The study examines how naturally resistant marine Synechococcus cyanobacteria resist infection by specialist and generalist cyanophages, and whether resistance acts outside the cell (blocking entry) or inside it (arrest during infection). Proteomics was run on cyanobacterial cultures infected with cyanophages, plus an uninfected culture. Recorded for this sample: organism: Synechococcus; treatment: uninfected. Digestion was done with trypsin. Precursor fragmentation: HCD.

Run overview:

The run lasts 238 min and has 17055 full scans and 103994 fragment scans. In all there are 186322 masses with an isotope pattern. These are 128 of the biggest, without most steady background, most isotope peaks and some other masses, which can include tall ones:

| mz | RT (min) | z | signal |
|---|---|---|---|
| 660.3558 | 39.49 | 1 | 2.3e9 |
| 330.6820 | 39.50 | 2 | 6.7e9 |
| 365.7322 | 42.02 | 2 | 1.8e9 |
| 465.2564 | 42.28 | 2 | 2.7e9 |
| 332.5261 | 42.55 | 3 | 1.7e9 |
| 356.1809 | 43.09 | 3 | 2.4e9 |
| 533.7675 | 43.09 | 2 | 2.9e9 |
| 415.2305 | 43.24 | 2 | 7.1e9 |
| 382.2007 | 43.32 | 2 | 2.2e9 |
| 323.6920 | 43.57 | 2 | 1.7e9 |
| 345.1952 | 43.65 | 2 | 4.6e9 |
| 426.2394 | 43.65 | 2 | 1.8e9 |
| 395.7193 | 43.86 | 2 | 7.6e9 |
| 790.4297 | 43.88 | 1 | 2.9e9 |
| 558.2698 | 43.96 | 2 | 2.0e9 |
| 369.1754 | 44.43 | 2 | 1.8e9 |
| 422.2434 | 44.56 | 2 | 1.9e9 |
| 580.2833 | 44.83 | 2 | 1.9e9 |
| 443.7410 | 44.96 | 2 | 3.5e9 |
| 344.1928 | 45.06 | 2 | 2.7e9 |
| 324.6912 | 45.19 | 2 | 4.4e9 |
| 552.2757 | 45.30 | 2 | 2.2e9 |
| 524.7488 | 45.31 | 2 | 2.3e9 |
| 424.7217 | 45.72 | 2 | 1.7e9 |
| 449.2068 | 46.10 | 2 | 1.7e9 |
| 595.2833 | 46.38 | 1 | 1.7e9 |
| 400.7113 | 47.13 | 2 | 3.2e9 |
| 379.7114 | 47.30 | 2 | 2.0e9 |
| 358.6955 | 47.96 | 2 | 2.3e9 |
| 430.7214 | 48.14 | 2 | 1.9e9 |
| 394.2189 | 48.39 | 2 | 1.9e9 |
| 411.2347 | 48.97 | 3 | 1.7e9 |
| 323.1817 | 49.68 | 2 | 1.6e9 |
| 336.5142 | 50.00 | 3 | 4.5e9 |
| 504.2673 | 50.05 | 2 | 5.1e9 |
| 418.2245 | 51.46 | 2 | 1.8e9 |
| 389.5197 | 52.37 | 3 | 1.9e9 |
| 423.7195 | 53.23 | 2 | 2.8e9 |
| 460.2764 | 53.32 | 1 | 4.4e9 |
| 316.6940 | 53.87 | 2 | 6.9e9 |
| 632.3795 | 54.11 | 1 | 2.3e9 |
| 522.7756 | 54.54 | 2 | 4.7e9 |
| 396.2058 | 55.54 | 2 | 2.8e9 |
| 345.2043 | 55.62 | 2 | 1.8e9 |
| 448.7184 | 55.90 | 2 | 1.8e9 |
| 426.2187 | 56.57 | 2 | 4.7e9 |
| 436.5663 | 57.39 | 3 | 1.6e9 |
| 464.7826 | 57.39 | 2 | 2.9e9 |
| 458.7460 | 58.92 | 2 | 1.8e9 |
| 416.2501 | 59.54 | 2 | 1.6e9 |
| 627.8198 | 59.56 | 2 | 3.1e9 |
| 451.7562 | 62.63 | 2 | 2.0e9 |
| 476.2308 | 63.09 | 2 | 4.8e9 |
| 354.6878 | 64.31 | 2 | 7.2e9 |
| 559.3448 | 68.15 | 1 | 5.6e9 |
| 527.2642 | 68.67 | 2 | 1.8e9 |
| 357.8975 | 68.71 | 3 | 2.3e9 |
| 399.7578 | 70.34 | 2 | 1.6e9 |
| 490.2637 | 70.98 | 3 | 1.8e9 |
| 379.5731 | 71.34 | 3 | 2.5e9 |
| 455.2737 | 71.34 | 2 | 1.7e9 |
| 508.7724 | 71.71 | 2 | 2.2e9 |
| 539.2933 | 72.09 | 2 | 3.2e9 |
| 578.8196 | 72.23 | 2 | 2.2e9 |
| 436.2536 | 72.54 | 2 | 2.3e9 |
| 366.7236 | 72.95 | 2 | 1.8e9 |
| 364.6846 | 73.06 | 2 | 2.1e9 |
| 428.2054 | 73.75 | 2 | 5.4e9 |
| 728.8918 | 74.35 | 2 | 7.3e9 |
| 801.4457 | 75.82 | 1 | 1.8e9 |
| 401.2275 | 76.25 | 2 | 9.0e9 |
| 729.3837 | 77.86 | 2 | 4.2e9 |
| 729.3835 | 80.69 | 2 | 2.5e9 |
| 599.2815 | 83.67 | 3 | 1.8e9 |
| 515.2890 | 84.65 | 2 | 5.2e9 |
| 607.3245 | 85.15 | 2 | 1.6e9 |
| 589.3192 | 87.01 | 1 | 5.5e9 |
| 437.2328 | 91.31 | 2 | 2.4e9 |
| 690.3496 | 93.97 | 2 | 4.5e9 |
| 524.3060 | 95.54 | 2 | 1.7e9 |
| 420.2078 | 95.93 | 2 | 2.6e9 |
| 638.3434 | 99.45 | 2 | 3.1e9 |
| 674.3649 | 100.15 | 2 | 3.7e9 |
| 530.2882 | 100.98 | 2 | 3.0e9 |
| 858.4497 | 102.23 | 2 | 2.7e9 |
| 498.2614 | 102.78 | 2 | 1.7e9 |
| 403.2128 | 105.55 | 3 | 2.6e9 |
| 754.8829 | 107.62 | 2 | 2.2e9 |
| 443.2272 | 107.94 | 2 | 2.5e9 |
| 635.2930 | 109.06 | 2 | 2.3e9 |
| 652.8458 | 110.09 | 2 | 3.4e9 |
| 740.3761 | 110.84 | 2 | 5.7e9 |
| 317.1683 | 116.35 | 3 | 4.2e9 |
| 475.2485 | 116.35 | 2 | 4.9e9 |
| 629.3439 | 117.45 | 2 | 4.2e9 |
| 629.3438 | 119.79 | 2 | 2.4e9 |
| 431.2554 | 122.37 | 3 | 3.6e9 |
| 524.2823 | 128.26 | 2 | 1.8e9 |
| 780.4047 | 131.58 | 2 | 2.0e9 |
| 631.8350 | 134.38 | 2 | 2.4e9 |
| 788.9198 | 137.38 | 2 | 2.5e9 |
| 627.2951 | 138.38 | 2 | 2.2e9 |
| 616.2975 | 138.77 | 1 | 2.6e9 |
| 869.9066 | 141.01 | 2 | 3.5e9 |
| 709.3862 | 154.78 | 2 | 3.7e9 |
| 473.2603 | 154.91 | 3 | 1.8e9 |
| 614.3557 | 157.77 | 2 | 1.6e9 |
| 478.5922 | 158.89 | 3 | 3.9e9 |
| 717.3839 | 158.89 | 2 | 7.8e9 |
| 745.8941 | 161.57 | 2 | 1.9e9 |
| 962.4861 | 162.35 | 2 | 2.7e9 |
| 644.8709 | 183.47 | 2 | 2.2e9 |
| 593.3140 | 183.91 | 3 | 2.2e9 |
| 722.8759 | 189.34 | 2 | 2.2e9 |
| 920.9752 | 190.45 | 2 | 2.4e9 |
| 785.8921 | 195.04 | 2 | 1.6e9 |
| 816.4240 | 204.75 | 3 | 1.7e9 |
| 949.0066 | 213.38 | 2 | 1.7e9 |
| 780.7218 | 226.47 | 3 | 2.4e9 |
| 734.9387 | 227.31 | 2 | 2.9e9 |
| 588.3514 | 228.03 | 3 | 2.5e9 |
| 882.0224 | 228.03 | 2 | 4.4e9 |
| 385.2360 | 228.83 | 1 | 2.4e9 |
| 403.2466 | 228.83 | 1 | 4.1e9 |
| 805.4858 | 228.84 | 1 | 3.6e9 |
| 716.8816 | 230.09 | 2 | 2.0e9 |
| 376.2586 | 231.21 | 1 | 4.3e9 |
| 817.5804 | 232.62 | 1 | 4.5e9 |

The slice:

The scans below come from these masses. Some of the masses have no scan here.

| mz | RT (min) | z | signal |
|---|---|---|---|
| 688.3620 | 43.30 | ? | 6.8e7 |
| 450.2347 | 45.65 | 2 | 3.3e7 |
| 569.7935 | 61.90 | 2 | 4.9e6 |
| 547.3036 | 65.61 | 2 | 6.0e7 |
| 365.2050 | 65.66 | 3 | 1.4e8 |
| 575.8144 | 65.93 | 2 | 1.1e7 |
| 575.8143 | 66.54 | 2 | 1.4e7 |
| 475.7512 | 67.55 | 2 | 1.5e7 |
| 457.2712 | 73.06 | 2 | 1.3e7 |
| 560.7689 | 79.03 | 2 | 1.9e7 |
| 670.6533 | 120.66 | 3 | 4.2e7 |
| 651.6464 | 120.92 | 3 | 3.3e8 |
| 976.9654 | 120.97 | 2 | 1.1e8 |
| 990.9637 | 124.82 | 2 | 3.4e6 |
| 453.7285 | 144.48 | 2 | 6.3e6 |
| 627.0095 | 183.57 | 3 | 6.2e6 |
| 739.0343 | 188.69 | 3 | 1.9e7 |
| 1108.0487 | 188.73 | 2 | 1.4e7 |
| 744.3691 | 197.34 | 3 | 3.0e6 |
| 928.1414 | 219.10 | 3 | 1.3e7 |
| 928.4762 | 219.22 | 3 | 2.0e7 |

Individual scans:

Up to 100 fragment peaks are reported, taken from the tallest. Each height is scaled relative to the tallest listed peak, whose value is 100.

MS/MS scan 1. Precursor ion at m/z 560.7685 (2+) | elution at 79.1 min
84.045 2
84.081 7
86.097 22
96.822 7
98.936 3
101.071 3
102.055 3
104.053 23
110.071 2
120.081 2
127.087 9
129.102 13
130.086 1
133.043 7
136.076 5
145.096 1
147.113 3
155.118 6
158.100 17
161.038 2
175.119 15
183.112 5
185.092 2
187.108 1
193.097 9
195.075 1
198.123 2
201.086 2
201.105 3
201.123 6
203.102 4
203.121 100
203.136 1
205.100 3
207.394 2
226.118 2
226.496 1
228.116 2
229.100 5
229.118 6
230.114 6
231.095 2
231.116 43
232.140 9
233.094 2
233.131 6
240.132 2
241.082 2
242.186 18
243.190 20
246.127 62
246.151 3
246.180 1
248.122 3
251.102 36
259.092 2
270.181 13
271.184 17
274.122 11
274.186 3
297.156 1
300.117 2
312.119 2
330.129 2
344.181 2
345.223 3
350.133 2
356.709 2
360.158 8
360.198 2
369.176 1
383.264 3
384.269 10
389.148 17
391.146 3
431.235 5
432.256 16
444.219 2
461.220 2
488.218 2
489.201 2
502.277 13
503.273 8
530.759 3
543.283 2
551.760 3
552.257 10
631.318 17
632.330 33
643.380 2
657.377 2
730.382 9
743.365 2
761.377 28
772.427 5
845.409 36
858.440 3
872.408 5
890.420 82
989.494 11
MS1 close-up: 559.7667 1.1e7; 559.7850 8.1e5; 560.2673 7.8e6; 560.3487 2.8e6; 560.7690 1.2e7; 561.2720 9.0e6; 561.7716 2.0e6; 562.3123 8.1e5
Ions assigned:
mz,ion
175.119,y1+ +R
232.140,y2+ +G
345.223,y3+ +L
432.256,y4+ +S
632.330,y6+ +AE
761.377,y7+ +E
890.420,y8+ +E
989.494,y9+ +V
231.116,b2+ +MV
360.158,b3+ +E
489.201,b4+ +E
543.283,y5-H2O+
743.365,y7-H2O+
872.408,y8-H2O+
203.121,a2+
551.760,p-H2O++
552.257,p-NH3++
183.112,int SL-H2O
201.086,int EA
201.123,int SL
229.118,int VE
241.082,int EE-H2O
259.092,int EE
312.119,int EEA-H2O
330.129,int EEA
84.045,imm(E-H2O)
86.097,imm(L/I)
102.055,imm(E)
104.053,imm(M)
Possible sequences:
1) MVEEAESLGR (almost certain)

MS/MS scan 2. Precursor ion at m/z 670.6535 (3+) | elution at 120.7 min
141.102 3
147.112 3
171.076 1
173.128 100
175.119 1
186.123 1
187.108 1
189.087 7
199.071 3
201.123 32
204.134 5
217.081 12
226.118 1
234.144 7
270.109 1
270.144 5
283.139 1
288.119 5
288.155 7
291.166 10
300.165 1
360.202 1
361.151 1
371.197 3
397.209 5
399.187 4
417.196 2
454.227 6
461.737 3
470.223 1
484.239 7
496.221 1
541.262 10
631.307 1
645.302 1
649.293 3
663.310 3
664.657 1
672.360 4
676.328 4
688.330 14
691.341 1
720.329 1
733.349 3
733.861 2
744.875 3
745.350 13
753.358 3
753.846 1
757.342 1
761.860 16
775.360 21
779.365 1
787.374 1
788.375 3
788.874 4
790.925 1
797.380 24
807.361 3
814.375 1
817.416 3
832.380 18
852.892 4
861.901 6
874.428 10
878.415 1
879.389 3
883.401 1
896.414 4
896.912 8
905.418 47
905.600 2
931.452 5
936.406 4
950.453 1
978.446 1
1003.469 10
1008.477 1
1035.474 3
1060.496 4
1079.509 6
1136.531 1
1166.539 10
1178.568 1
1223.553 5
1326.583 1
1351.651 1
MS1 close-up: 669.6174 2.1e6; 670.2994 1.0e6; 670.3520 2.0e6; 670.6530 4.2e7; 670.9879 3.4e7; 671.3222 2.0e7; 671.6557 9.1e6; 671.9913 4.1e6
Ions assigned: no assignments
Possible sequences: unknown

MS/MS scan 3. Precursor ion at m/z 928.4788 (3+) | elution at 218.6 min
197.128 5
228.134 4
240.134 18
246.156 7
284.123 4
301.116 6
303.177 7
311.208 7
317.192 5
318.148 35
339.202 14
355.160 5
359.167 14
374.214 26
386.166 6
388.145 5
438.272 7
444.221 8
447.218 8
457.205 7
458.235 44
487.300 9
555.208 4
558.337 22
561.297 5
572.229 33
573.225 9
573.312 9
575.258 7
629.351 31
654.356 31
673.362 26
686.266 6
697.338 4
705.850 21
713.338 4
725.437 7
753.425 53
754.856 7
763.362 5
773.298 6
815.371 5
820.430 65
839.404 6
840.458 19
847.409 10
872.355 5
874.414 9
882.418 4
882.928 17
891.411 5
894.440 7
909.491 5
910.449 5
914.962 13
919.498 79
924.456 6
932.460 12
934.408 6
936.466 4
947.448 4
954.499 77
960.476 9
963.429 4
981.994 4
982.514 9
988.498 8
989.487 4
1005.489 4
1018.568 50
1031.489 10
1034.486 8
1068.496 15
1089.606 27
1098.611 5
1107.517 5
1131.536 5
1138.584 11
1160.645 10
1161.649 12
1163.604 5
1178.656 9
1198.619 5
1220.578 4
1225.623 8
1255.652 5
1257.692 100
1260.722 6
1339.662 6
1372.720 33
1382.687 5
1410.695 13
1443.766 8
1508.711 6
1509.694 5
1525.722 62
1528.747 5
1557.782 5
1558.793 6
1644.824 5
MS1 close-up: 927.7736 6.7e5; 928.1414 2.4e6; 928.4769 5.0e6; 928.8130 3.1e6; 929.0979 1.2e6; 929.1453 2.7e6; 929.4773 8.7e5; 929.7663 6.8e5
Ions assigned:
mz,ion
246.156,y2+ +AR
317.192,y3+ +A
374.214,y4+ +G
487.300,y5+ +I
558.337,y6+ +A
673.362,y7+ +D
820.430,y8+ +F
919.498,y9+ +V
1018.568,y10+ +V
1089.606,y11+ +A
1160.645,y12+ +A
1257.692,y13+ +P
629.351,y13++
1372.720,y14+ +D
1443.766,y15+ +A
1644.824,y17+ +SN
914.962,y19++ +PS
359.167,b3+ +RSD
458.235,b4+ +V
654.356,b6+ +PV
753.425,b7+ +V
840.458,b8+ +S
954.499,b9+ +N
1138.584,b11+ +PS
1225.623,b12+ +S
1339.662,b13+ +N
1410.695,b14+ +A
705.850,b14++
1525.722,b15+ +D
763.362,b15++
847.409,b17++ +PA
882.928,b18++ +A
932.460,b19++ +V
981.994,b20++ +V
697.338,b14-NH3++
754.856,b15-NH3++
874.414,b18-NH3++
197.128,int VP
240.134,int PAA
284.123,int ADP
301.116,int NAD
339.202,int PAAV
355.160,int ADPA
386.166,int SNPS
388.145,int SNAD
438.272,int PAAVV
457.205,int PSSNA
572.229,int PSSNAD
1161.649,y12+ isotope
Possible sequences:
1) RSDVPVVSNPSSNADPAAVVFDAIGAAR via the M+1 peak (almost certain)

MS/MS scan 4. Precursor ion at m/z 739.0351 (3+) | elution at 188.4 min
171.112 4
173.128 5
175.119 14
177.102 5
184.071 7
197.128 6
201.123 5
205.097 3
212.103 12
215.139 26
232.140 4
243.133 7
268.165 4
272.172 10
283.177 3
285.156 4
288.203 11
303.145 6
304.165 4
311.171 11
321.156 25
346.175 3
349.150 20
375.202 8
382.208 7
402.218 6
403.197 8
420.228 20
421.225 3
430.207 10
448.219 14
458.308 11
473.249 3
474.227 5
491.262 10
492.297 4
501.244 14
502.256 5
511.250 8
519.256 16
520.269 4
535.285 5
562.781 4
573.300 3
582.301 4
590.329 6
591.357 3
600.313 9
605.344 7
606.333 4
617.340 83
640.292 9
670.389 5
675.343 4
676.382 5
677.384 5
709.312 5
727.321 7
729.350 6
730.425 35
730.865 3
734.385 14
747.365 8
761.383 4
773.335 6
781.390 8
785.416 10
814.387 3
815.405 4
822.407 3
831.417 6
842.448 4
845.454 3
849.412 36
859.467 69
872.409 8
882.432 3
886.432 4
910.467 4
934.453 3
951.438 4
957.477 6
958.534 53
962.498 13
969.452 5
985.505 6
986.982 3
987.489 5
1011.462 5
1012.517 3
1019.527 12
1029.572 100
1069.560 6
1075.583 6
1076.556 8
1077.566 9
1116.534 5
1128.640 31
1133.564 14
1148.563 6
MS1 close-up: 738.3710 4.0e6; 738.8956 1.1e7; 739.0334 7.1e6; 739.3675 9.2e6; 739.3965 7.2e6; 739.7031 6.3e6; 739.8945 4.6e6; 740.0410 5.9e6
Ions assigned:
mz,ion
175.119,y1+ +R
288.203,y2+ +I
458.308,y4+ +GI
605.344,y5+ +M(+15.99)
734.385,y6+ +E
849.412,y7+ +D
962.498,y8+ +L
1133.564,y10+ +GN
986.982,y18++
243.133,b2+ +EI
969.452,b9+
670.389,y6-CH4SO+
785.416,y7-CH4SO+
1069.560,y10-CH4SO+
1116.534,y10-NH3+
535.285,b5-H2O+
951.438,b9-H2O+
215.139,a2+
987.489,y18++ isotope
Possible sequences:
1) EIPNVAEESLGNLDEM(+15.99)GIIR (almost certain)
Likely co-fragmented peptide: GSGFVAVEIPFTPR (2+, m/z 738.90): y2+ 272.172, b4+ 349.150, b5+ 448.219, b6+ 519.256, y5+ 617.340, y6+ 730.425, b8+ 747.365, y7+ 859.467, y8+ 958.534, y9+ 1029.572, y10+ 1128.640

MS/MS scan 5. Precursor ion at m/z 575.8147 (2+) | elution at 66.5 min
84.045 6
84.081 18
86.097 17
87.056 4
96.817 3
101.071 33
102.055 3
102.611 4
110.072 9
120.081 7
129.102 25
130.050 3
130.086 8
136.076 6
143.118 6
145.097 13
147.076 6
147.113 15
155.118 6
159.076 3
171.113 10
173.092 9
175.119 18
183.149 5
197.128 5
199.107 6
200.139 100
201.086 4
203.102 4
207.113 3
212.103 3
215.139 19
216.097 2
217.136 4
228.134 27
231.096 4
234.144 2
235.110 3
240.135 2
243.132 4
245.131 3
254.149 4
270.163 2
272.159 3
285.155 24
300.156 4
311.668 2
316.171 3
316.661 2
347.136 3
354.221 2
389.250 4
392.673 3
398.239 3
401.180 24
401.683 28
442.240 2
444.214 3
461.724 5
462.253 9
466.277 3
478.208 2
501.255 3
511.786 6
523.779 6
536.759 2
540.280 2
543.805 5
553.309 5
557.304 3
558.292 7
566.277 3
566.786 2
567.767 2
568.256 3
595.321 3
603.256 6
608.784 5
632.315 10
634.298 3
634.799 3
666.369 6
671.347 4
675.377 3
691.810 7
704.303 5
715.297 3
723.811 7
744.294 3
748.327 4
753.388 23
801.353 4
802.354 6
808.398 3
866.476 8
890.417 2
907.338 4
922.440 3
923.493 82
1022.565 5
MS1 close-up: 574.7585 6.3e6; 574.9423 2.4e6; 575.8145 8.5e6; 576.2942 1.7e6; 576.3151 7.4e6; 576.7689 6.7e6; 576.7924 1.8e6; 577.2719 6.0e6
Ions assigned:
mz,ion
175.119,y1+ +R
466.277,y3+ +YK
595.321,y4+ +E
753.388,y6+ +SA
866.476,y7+ +L
923.493,y8+ +G
462.253,y8++
1022.565,y9+ +V
511.786,y9++
228.134,b2+ +(+57.02)-AV
285.155,b3+ +G
398.239,b4+ +L
101.071,a1+
200.139,a2+
143.118,int GL-CO
159.076,int SA
171.113,int GL
173.092,int AE-CO
201.086,int AE
254.149,int LSA-H2O
272.159,int LSA
84.045,imm(E-H2O)
84.081,imm(K-NH3)
86.097,imm(L/I)
102.055,imm(E)
136.076,imm(Y)
Possible sequences:
1) (+57.02)-AVGLSAEYKR (more likely than not)

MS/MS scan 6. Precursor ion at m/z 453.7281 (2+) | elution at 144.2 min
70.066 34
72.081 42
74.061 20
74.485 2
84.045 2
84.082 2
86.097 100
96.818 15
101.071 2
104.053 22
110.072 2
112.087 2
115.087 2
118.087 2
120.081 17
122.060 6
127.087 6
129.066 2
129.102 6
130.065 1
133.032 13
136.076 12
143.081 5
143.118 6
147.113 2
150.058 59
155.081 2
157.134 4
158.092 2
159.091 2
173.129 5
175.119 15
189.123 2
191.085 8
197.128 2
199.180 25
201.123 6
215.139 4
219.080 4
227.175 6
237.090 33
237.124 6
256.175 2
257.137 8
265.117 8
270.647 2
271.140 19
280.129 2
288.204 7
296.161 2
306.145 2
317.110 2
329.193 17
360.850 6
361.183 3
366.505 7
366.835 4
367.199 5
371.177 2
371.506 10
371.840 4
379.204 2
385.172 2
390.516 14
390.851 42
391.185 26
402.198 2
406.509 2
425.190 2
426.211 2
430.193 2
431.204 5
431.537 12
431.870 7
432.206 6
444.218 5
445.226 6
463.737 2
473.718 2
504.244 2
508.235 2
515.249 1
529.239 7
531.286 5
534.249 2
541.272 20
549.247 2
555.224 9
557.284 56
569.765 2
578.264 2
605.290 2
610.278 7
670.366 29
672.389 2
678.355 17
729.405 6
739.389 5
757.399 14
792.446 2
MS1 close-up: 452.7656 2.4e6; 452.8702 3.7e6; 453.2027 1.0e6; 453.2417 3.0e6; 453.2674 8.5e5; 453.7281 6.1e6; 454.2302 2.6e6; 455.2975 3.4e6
Ions assigned:
mz,ion
150.058,y1+ +M
237.090,y2+ +S
256.175,b2+ +RV
557.284,b4+ +WD
670.366,b5+ +L
757.399,b6+ +S
379.204,b6++
219.080,y2-H2O+
739.389,b6-H2O+
729.405,a6+
72.081,imm(V)
86.097,imm(L/I)
104.053,imm(M)
112.087,imm(R-NH3)
159.091,imm(W)
Possible sequences:
1) RVWDLSM (more likely than not)

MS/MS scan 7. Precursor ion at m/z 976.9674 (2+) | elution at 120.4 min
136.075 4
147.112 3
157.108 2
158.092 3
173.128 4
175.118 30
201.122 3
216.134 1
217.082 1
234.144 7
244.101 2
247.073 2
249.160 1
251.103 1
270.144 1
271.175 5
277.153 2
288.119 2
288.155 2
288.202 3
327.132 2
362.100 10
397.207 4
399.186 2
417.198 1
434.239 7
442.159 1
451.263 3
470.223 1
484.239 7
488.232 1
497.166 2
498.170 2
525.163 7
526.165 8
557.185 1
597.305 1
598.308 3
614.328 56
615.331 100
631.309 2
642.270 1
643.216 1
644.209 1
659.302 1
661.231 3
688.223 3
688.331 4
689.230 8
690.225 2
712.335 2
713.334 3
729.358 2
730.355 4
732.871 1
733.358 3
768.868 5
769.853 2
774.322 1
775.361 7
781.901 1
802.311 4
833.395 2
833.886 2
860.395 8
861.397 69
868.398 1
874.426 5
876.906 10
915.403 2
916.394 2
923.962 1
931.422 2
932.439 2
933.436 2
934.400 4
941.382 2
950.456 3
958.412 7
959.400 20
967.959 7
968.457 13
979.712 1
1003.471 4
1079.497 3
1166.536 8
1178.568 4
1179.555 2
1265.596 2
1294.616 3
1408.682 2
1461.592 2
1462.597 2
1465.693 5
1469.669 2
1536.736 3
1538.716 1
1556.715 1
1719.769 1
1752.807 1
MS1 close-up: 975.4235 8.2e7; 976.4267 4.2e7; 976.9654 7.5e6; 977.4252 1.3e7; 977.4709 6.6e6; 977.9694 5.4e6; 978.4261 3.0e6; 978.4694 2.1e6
Ions assigned:
mz,ion
147.112,y1+ +K
234.144,y2+ +S
397.207,y3+ +Y
484.239,y4+ +S
631.309,y5+ +F
688.331,y6+ +G
775.361,y7+ +S
874.426,y8+ +V
1003.471,y9+ +E
1166.536,y10+ +Y
1294.616,y11+ +K
1408.682,y12+ +N
1465.693,y13+ +G
733.358,y13++
1536.736,y14+ +A
768.868,y14++
833.395,y15++ +E
1752.807,y16+ +S
876.906,y16++
933.436,y17++ +L
201.122,b2+ +SL
288.155,b3+ +S
417.198,b4+ +E
488.232,b5+ +A
659.302,b7+ +GN
950.456,b9+ +KY
1079.497,b10+ +E
1178.568,b11+ +V
1265.596,b12+ +S
1556.715,b15+ +GFS
1719.769,b16+ +Y
860.395,b16++
216.134,y2-H2O+
868.398,y16-NH3++
270.144,b3-H2O+
399.186,b4-H2O+
470.223,b5-H2O+
642.270,b7-NH3+
932.439,b9-H2O+
1538.716,b15-H2O+
769.853,b15-H2O++
173.128,a2+
967.959,p-H2O++
968.457,p-NH3++
288.119,int SEA
136.075,imm(Y)
Possible sequences:
1) SLSEAGNKYEVSGFSYSK (almost certain)

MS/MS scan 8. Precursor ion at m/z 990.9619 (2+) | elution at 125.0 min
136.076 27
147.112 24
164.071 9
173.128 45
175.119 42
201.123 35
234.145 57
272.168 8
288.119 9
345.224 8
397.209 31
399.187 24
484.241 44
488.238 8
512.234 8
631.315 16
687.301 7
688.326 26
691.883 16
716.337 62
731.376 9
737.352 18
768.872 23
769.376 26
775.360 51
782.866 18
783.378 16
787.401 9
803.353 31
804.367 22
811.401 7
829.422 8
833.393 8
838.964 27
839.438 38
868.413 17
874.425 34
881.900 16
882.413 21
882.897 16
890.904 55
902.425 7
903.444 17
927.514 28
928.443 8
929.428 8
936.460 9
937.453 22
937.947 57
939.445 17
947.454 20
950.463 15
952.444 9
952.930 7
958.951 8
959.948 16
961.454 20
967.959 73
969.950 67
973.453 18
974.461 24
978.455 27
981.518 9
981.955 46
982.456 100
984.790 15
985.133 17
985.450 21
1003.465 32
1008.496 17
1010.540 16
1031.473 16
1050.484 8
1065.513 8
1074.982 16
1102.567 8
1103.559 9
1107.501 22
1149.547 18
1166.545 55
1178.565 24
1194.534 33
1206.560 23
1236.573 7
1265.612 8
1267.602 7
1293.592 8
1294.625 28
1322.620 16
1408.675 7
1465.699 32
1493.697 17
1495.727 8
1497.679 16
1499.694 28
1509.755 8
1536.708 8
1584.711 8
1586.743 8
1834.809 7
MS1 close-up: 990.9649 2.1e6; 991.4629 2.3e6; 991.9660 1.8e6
Relative to scan 7, the neutral mass is about 27.99 Da heavier. The peaks in common include that scan's y9+, y10+, y11+, y12+, y13+, y14+, y14++ and y15++. Moved by the same mass: that scan's b7+ to 687.301, b9+ to 978.455, b10+ to 1107.501, b11+ to 1206.560, b12+ to 1293.592.
Ions assigned:
mz,ion
147.112,y1+ +K
234.145,y2+ +S
397.209,y3+ +Y
484.241,y4+ +S
631.315,y5+ +F
688.326,y6+ +G
775.360,y7+ +S
874.425,y8+ +V
1003.465,y9+ +E
1166.545,y10+ +Y
1294.625,y11+ +K
1408.675,y12+ +N
1465.699,y13+ +G
1536.708,y14+ +A
768.872,y14++
833.393,y15++ +E
890.904,y16++ +S(+27.99)
947.454,y17++ +L
201.123,b2+ +SL
687.301,b7+
978.455,b9+ +KY
1107.501,b10+ +E
1206.560,b11+ +V
1293.592,b12+ +S
1497.679,b14+ +GF
1584.711,b15+ +S
1834.809,b17+ +YS
985.450,y9-H2O+
881.900,y16-H2O++
173.128,a2+
950.463,a9+
1178.565,a11+
981.955,p-H2O++
982.456,p-NH3++
136.076,imm(Y)
769.376,y14++ isotope
Possible sequences:
1) SLS(+27.99)EAGNKYEVSGFSYSK (about even)

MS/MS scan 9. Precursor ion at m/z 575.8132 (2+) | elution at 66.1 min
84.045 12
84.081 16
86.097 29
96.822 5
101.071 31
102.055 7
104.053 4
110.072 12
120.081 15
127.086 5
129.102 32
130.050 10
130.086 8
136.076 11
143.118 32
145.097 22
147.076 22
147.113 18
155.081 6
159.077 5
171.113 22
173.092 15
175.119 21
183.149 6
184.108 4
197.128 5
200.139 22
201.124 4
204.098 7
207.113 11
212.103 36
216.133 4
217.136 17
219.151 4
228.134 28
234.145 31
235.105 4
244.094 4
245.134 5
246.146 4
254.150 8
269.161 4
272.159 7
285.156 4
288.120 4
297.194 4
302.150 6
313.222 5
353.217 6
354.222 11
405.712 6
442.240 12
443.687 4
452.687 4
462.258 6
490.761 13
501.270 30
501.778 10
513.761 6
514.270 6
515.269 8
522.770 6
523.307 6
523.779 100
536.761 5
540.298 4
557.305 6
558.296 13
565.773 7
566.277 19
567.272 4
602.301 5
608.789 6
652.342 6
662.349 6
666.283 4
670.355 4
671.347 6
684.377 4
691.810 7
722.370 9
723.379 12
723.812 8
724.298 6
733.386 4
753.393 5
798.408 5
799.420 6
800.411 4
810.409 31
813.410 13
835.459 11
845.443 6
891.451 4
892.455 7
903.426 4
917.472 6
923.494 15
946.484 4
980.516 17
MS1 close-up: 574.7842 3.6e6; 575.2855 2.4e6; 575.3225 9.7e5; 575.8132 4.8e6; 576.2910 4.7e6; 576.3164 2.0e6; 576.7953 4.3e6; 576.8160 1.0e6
Ions assigned:
mz,ion
175.119,y1+ +R
652.342,y4+ +EYK(+57.02)
723.379,y5+ +A
810.409,y6+ +S
405.712,y6++
923.494,y7+ +L
980.516,y8+ +G
490.761,y8++
540.298,y9++ +V
171.113,b2+ +AV
228.134,b3+ +G
143.118,a2+
200.139,a3+
254.150,int LSA-H2O
272.159,int LSA
288.120,int SAE
84.045,imm(E-H2O)
86.097,imm(L/I)
102.055,imm(E)
136.076,imm(Y)
Possible sequences:
1) AVGLSAEYK(+57.02)R (more likely than not)
2) AVGLSAE(+57.02)YKR (less likely)
Too few site-determining ions to place the modification firmly.

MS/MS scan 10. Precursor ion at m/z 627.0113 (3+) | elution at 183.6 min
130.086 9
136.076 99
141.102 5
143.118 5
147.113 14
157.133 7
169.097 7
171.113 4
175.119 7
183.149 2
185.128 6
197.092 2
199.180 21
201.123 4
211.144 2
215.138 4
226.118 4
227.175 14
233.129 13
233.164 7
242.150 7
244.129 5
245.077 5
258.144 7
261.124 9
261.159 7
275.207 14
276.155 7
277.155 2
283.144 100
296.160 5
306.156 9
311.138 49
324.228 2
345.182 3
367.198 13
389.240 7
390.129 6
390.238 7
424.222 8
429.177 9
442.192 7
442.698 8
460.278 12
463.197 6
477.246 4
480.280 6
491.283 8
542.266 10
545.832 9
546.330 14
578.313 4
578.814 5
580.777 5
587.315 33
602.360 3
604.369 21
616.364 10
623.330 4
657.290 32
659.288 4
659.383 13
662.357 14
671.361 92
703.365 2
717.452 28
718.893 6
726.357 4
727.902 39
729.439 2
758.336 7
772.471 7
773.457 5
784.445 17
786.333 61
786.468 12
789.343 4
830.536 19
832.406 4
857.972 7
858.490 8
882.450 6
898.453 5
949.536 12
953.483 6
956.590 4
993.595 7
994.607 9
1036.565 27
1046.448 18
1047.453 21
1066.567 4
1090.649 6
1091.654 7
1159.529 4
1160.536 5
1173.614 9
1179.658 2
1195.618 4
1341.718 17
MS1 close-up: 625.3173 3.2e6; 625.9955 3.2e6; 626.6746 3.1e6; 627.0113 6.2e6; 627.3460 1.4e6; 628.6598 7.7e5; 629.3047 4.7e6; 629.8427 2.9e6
Ions assigned:
mz,ion
147.113,y1+ +K
276.155,y2+ +E
389.240,y3+ +L
460.278,y4+ +A
616.364,y6+ +GV
786.468,y8+ +GL
949.536,y9+ +Y
1036.565,y10+ +S
1173.614,y11+ +H
587.315,y11++
1341.718,y13+ +PA
671.361,y13++
727.902,y14++ +L
784.445,y15++ +I
857.972,y16++ +F
311.138,b2+ +YF
424.222,b3+ +I
130.086,y1-NH3+
258.144,y2-H2O+
578.313,y11-H2O++
662.357,y13-H2O++
718.893,y14-H2O++
283.144,a2+
141.102,int PA-CO
143.118,int GL-CO
157.133,int AL-CO
169.097,int PA
171.113,int GL
183.149,int LP-CO
185.128,int AL
199.180,int IL-CO
211.144,int LP
227.175,int IL
233.164,int FI-CO
261.159,int FI
306.156,int PAH
324.228,int ILP
136.076,imm(Y)
578.814,y11-H2O++ isotope
Possible sequences:
1) YFILPAHSYGLGVALEK via the M+1 peak (almost certain)

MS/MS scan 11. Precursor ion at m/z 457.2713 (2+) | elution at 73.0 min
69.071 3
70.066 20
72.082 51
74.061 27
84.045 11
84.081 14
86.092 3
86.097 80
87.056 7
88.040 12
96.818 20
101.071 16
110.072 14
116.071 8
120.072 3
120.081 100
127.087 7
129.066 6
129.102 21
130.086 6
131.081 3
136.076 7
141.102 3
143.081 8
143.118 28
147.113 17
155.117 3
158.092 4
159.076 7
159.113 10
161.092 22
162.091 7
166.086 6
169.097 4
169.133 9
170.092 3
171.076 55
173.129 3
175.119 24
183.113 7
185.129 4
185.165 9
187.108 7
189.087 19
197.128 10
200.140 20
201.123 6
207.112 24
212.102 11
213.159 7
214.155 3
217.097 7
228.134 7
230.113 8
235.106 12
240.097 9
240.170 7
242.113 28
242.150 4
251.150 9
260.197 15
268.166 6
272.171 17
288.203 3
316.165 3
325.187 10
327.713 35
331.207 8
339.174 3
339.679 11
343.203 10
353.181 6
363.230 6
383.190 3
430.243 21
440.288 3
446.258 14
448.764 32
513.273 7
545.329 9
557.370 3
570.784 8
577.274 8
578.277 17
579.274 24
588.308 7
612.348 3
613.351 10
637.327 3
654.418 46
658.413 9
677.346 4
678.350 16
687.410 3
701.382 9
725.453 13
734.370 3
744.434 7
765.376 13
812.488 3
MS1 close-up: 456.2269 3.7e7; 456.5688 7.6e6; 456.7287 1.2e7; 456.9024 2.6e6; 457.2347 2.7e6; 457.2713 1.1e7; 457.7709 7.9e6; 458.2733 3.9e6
Ions assigned:
mz,ion
147.113,y1+ +K
260.197,y2+ +I
557.370,y5+ +VPT
654.418,y6+ +P
327.713,y6++
725.453,y7+ +A
363.230,y7++
812.488,y8+ +S
189.087,b2+ +TS
129.102,y1-H2O+
130.086,y1-NH3+
440.288,y4-H2O+
171.076,b2-H2O+
242.113,b3-H2O+
74.061,a1+
161.092,a2+
448.764,p-NH3++
268.166,int APV
70.066,imm(P)
72.082,imm(V)
84.081,imm(K-NH3)
86.097,imm(L/I)
Possible sequences:
1) TSAPVPTIK (almost certain)

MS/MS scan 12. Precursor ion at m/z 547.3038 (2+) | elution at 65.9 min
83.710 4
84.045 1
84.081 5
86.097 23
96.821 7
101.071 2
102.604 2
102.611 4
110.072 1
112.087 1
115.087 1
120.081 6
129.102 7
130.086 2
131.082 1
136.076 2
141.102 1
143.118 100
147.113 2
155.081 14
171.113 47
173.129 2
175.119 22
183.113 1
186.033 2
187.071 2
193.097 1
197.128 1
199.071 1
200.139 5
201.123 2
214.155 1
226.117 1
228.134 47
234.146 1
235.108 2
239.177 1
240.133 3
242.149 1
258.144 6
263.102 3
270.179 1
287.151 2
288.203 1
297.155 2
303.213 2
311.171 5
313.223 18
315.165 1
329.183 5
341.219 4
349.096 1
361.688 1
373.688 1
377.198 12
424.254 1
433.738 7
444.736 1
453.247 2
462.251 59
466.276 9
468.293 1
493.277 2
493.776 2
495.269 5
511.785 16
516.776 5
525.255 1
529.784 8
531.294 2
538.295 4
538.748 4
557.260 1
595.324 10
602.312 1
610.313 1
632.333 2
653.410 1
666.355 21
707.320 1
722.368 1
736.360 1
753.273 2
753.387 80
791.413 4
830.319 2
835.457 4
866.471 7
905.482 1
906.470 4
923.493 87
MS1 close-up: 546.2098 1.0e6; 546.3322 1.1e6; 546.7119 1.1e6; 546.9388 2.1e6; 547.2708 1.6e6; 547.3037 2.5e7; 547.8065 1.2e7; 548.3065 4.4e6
Ions assigned:
mz,ion
175.119,y1+ +R
303.213,y2+ +K
466.276,y3+ +Y
595.324,y4+ +E
666.355,y5+ +A
753.387,y6+ +S
377.198,y6++
866.471,y7+ +L
433.738,y7++
923.493,y8+ +G
462.251,y8++
511.785,y9++ +V
171.113,b2+ +AV
228.134,b3+ +G
341.219,b4+ +L
736.360,y6-NH3+
905.482,y8-H2O+
906.470,y8-NH3+
453.247,y8-H2O++
610.313,b7-H2O+
143.118,a2+
200.139,a3+
313.223,a4+
538.295,p-H2O++
173.129,int LS-CO
183.113,int LS-H2O
201.123,int LS
240.133,int GLS-H2O
258.144,int GLS
270.179,int VGL
329.183,int GLSA
84.045,imm(E-H2O)
84.081,imm(K-NH3)
86.097,imm(L/I)
112.087,imm(R-NH3)
136.076,imm(Y)
Possible sequences:
1) AVGLSAEYKR (almost certain)

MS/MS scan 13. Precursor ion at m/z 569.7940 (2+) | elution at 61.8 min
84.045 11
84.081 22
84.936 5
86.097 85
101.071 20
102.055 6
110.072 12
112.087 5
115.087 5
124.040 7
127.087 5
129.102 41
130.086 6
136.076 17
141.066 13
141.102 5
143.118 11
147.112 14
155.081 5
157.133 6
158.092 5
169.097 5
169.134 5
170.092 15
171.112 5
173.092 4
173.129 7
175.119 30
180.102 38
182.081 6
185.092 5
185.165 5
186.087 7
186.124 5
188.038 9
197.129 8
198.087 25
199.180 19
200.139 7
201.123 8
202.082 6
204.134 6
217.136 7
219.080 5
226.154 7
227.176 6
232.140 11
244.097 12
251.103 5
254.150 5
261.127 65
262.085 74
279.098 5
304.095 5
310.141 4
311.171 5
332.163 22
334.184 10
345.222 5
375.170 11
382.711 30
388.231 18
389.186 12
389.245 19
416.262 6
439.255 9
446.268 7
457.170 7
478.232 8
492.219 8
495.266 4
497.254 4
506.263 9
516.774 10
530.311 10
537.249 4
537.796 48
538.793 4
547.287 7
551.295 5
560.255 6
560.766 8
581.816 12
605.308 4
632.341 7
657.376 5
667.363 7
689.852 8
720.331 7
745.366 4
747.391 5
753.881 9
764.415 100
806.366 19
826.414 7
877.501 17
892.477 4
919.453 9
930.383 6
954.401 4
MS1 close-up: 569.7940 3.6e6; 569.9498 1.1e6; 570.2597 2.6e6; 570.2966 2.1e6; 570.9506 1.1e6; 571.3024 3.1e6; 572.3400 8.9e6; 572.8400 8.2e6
Ions assigned:
mz,ion
175.119,y1+ +R
764.415,y6+
382.711,y6++
877.501,y7+ +I
439.255,y7++
262.085,b2+ +NM(+15.99)
375.170,b3+ +I
158.092,y1-NH3+
747.391,y6-NH3+
198.087,b2-CH4SO+
311.171,b3-CH4SO+
537.796,p-CH4SO++
86.097,imm(L/I)
112.087,imm(R-NH3)
Possible sequences:
1) NM(+15.99)IMFLTPR (less likely)

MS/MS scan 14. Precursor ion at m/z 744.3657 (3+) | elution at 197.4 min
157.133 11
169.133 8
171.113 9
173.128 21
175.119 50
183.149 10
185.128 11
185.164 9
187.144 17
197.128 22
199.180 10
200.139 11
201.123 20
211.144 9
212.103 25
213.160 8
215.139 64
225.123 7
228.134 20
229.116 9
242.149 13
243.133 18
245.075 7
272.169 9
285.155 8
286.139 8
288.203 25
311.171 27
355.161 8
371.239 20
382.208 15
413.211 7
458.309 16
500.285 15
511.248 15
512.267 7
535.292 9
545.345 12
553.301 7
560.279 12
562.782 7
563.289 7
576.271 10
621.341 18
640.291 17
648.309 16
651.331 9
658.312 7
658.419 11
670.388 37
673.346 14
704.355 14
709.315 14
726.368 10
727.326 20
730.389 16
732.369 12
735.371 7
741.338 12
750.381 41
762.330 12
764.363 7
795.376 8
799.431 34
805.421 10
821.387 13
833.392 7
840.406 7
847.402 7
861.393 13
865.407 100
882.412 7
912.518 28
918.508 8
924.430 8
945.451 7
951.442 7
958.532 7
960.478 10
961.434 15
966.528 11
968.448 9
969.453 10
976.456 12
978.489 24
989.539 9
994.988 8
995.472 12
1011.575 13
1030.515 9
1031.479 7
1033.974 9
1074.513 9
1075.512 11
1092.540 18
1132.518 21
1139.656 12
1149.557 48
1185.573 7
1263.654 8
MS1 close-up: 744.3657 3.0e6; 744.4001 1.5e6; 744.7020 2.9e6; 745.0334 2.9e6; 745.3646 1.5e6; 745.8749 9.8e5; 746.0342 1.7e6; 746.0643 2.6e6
Against scan 4, this peptide measures about 15.99 Da heavier. Shared peaks include scan 4's b2+, b9+, y1+, y2+ and y4+. Moved by the same mass: scan 4's y5+ to 621.341, y6+ to 750.381, y7+ to 865.407, y8+ to 978.489, y10+ to 1149.557.
Ions assigned:
mz,ion
175.119,y1+ +R
288.203,y2+ +I
458.309,y4+ +GI
621.341,y5+ +M(+31.99)
311.171,y5++
750.381,y6+ +E
865.407,y7+ +D
978.489,y8+ +L
1092.540,y9+ +N
1149.557,y10+ +G
994.988,y18++
243.133,b2+ +EI
553.301,b5+ +PNV
882.412,b8+ +AEE
969.453,b9+ +S
732.369,y6-H2O+
847.402,y7-H2O+
960.478,y8-H2O+
1074.513,y9-H2O+
1075.512,y9-NH3+
1132.518,y10-NH3+
795.376,y14-H2O++
225.123,b2-H2O+
535.292,b5-H2O+
735.371,b7-H2O+
951.442,b9-H2O+
215.139,a2+
285.155,int NVA
382.208,int PNVA
511.248,int PNVAE
640.291,int PNVAEE
Possible sequences:
1) EIPNVAEESLGNLDEM(+31.99)GIIR (highly likely)

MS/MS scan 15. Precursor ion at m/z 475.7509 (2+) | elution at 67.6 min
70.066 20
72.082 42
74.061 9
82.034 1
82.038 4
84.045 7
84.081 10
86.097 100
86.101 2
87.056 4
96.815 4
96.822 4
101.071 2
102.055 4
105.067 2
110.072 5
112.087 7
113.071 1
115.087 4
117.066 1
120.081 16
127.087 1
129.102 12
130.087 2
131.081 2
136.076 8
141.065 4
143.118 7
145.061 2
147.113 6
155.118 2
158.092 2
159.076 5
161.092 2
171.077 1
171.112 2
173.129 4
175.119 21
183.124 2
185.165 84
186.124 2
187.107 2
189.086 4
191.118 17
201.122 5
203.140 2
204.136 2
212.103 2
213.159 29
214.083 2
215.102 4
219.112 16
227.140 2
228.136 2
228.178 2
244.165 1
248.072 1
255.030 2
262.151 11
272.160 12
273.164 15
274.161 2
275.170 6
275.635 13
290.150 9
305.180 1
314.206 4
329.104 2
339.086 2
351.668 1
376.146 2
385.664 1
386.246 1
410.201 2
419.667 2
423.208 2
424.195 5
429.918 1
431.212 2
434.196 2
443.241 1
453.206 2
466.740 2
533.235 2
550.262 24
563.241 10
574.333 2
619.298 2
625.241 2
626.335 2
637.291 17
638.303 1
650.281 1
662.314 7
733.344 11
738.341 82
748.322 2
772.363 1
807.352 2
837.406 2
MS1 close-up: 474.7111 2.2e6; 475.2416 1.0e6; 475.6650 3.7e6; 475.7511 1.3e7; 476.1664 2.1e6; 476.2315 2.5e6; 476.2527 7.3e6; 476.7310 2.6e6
Ions assigned:
mz,ion
175.119,y1+ +R
290.150,y2+ +D
453.206,y3+ +Y
550.262,y4+ +P
275.635,y4++
637.291,y5+ +S
738.341,y6+ +T
837.406,y7+ +V
213.159,b2+ +LV
314.206,b3+ +T
158.092,y1-NH3+
533.235,y4-NH3+
410.201,y7-H2O++
185.165,a2+
466.740,p-H2O++
161.092,int TS-CO
171.077,int TS-H2O
173.129,int VT-CO
189.086,int TS
201.122,int VT
70.066,imm(P)
72.082,imm(V)
74.061,imm(T)
86.097,imm(L/I)
112.087,imm(R-NH3)
136.076,imm(Y)
Possible sequences:
1) LVTSPYDR (almost certain)

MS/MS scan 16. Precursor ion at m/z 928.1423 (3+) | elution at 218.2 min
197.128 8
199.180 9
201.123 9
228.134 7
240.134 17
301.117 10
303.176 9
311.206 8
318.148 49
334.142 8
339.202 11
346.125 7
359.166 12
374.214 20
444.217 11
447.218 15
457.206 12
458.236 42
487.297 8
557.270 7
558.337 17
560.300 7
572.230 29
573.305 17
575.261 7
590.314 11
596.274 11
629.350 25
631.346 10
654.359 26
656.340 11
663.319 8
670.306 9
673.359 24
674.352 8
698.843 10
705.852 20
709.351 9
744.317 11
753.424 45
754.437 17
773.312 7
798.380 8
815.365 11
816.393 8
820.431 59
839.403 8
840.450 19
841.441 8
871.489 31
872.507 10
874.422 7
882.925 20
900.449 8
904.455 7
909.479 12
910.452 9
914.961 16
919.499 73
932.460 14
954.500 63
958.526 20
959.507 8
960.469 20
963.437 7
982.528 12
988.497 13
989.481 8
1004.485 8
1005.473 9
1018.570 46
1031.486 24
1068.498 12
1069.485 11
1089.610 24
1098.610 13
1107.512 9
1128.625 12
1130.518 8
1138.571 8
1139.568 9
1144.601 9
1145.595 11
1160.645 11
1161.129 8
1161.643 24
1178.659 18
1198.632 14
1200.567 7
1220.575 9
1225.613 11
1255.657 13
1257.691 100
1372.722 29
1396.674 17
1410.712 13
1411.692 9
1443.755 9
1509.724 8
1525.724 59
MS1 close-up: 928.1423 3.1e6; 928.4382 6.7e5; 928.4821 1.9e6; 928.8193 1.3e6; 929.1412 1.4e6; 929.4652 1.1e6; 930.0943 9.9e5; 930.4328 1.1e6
Ions assigned:
mz,ion
374.214,y4+
487.297,y5+ +I
558.337,y6+ +A
673.359,y7+ +D
820.431,y8+ +F
919.499,y9+ +V
1018.570,y10+ +V
1089.610,y11+ +A
1160.645,y12+ +A
1257.691,y13+ +P
629.350,y13++
1372.722,y14+ +D
1443.755,y15+ +A
914.961,y19++
359.166,b3+ +RSD
458.236,b4+ +V
654.359,b6+ +PV
753.424,b7+ +V
840.450,b8+ +S
954.500,b9+ +N
1138.571,b11+ +PS
1225.613,b12+ +S
1410.712,b14+ +NA
705.852,b14++
1525.724,b15+ +D
882.925,b18++ +PAA
932.460,b19++ +V
656.340,y7-NH3+
874.422,b18-NH3++
1139.568,b23-H2O++
197.128,int VP
240.134,int PAA
334.142,int FDA
339.202,int PAAV
457.206,int PSSNA
572.230,int PSSNAD
Possible sequences:
1) RSDVPVVSNPSSNADPAAVVFDAIGAAR (almost certain)

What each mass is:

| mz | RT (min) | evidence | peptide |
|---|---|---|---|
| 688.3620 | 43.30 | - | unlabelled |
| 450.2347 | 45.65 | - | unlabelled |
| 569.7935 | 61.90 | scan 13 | NM(+15.99)IMFLTPR (only a guess) |
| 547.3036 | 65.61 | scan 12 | AVGLSAEYKR |
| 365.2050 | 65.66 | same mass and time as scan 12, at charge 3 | AVGLSAEYKR |
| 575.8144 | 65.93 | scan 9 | AVGLSAEYK(+57.02)R (uncertain) |
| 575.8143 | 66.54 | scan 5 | (+57.02)-AVGLSAEYKR (uncertain) |
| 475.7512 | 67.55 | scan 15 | LVTSPYDR |
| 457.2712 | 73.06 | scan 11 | TSAPVPTIK |
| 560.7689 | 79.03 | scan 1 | MVEEAESLGR |
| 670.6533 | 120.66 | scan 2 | unlabelled |
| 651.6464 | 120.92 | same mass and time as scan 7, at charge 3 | SLSEAGNKYEVSGFSYSK |
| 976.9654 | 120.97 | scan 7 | SLSEAGNKYEVSGFSYSK |
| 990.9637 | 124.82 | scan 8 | SLS(+27.99)EAGNKYEVSGFSYSK (uncertain) |
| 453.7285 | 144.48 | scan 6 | RVWDLSM (uncertain) |
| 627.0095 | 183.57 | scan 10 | YFILPAHSYGLGVALEK via the M+1 peak |
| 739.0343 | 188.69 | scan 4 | EIPNVAEESLGNLDEM(+15.99)GIIR |
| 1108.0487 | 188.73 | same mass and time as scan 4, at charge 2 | EIPNVAEESLGNLDEM(+15.99)GIIR |
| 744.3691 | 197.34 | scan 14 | EIPNVAEESLGNLDEM(+31.99)GIIR |
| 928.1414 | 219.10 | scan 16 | RSDVPVVSNPSSNADPAAVVFDAIGAAR |
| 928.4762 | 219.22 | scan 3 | RSDVPVVSNPSSNADPAAVVFDAIGAAR via the M+1 peak |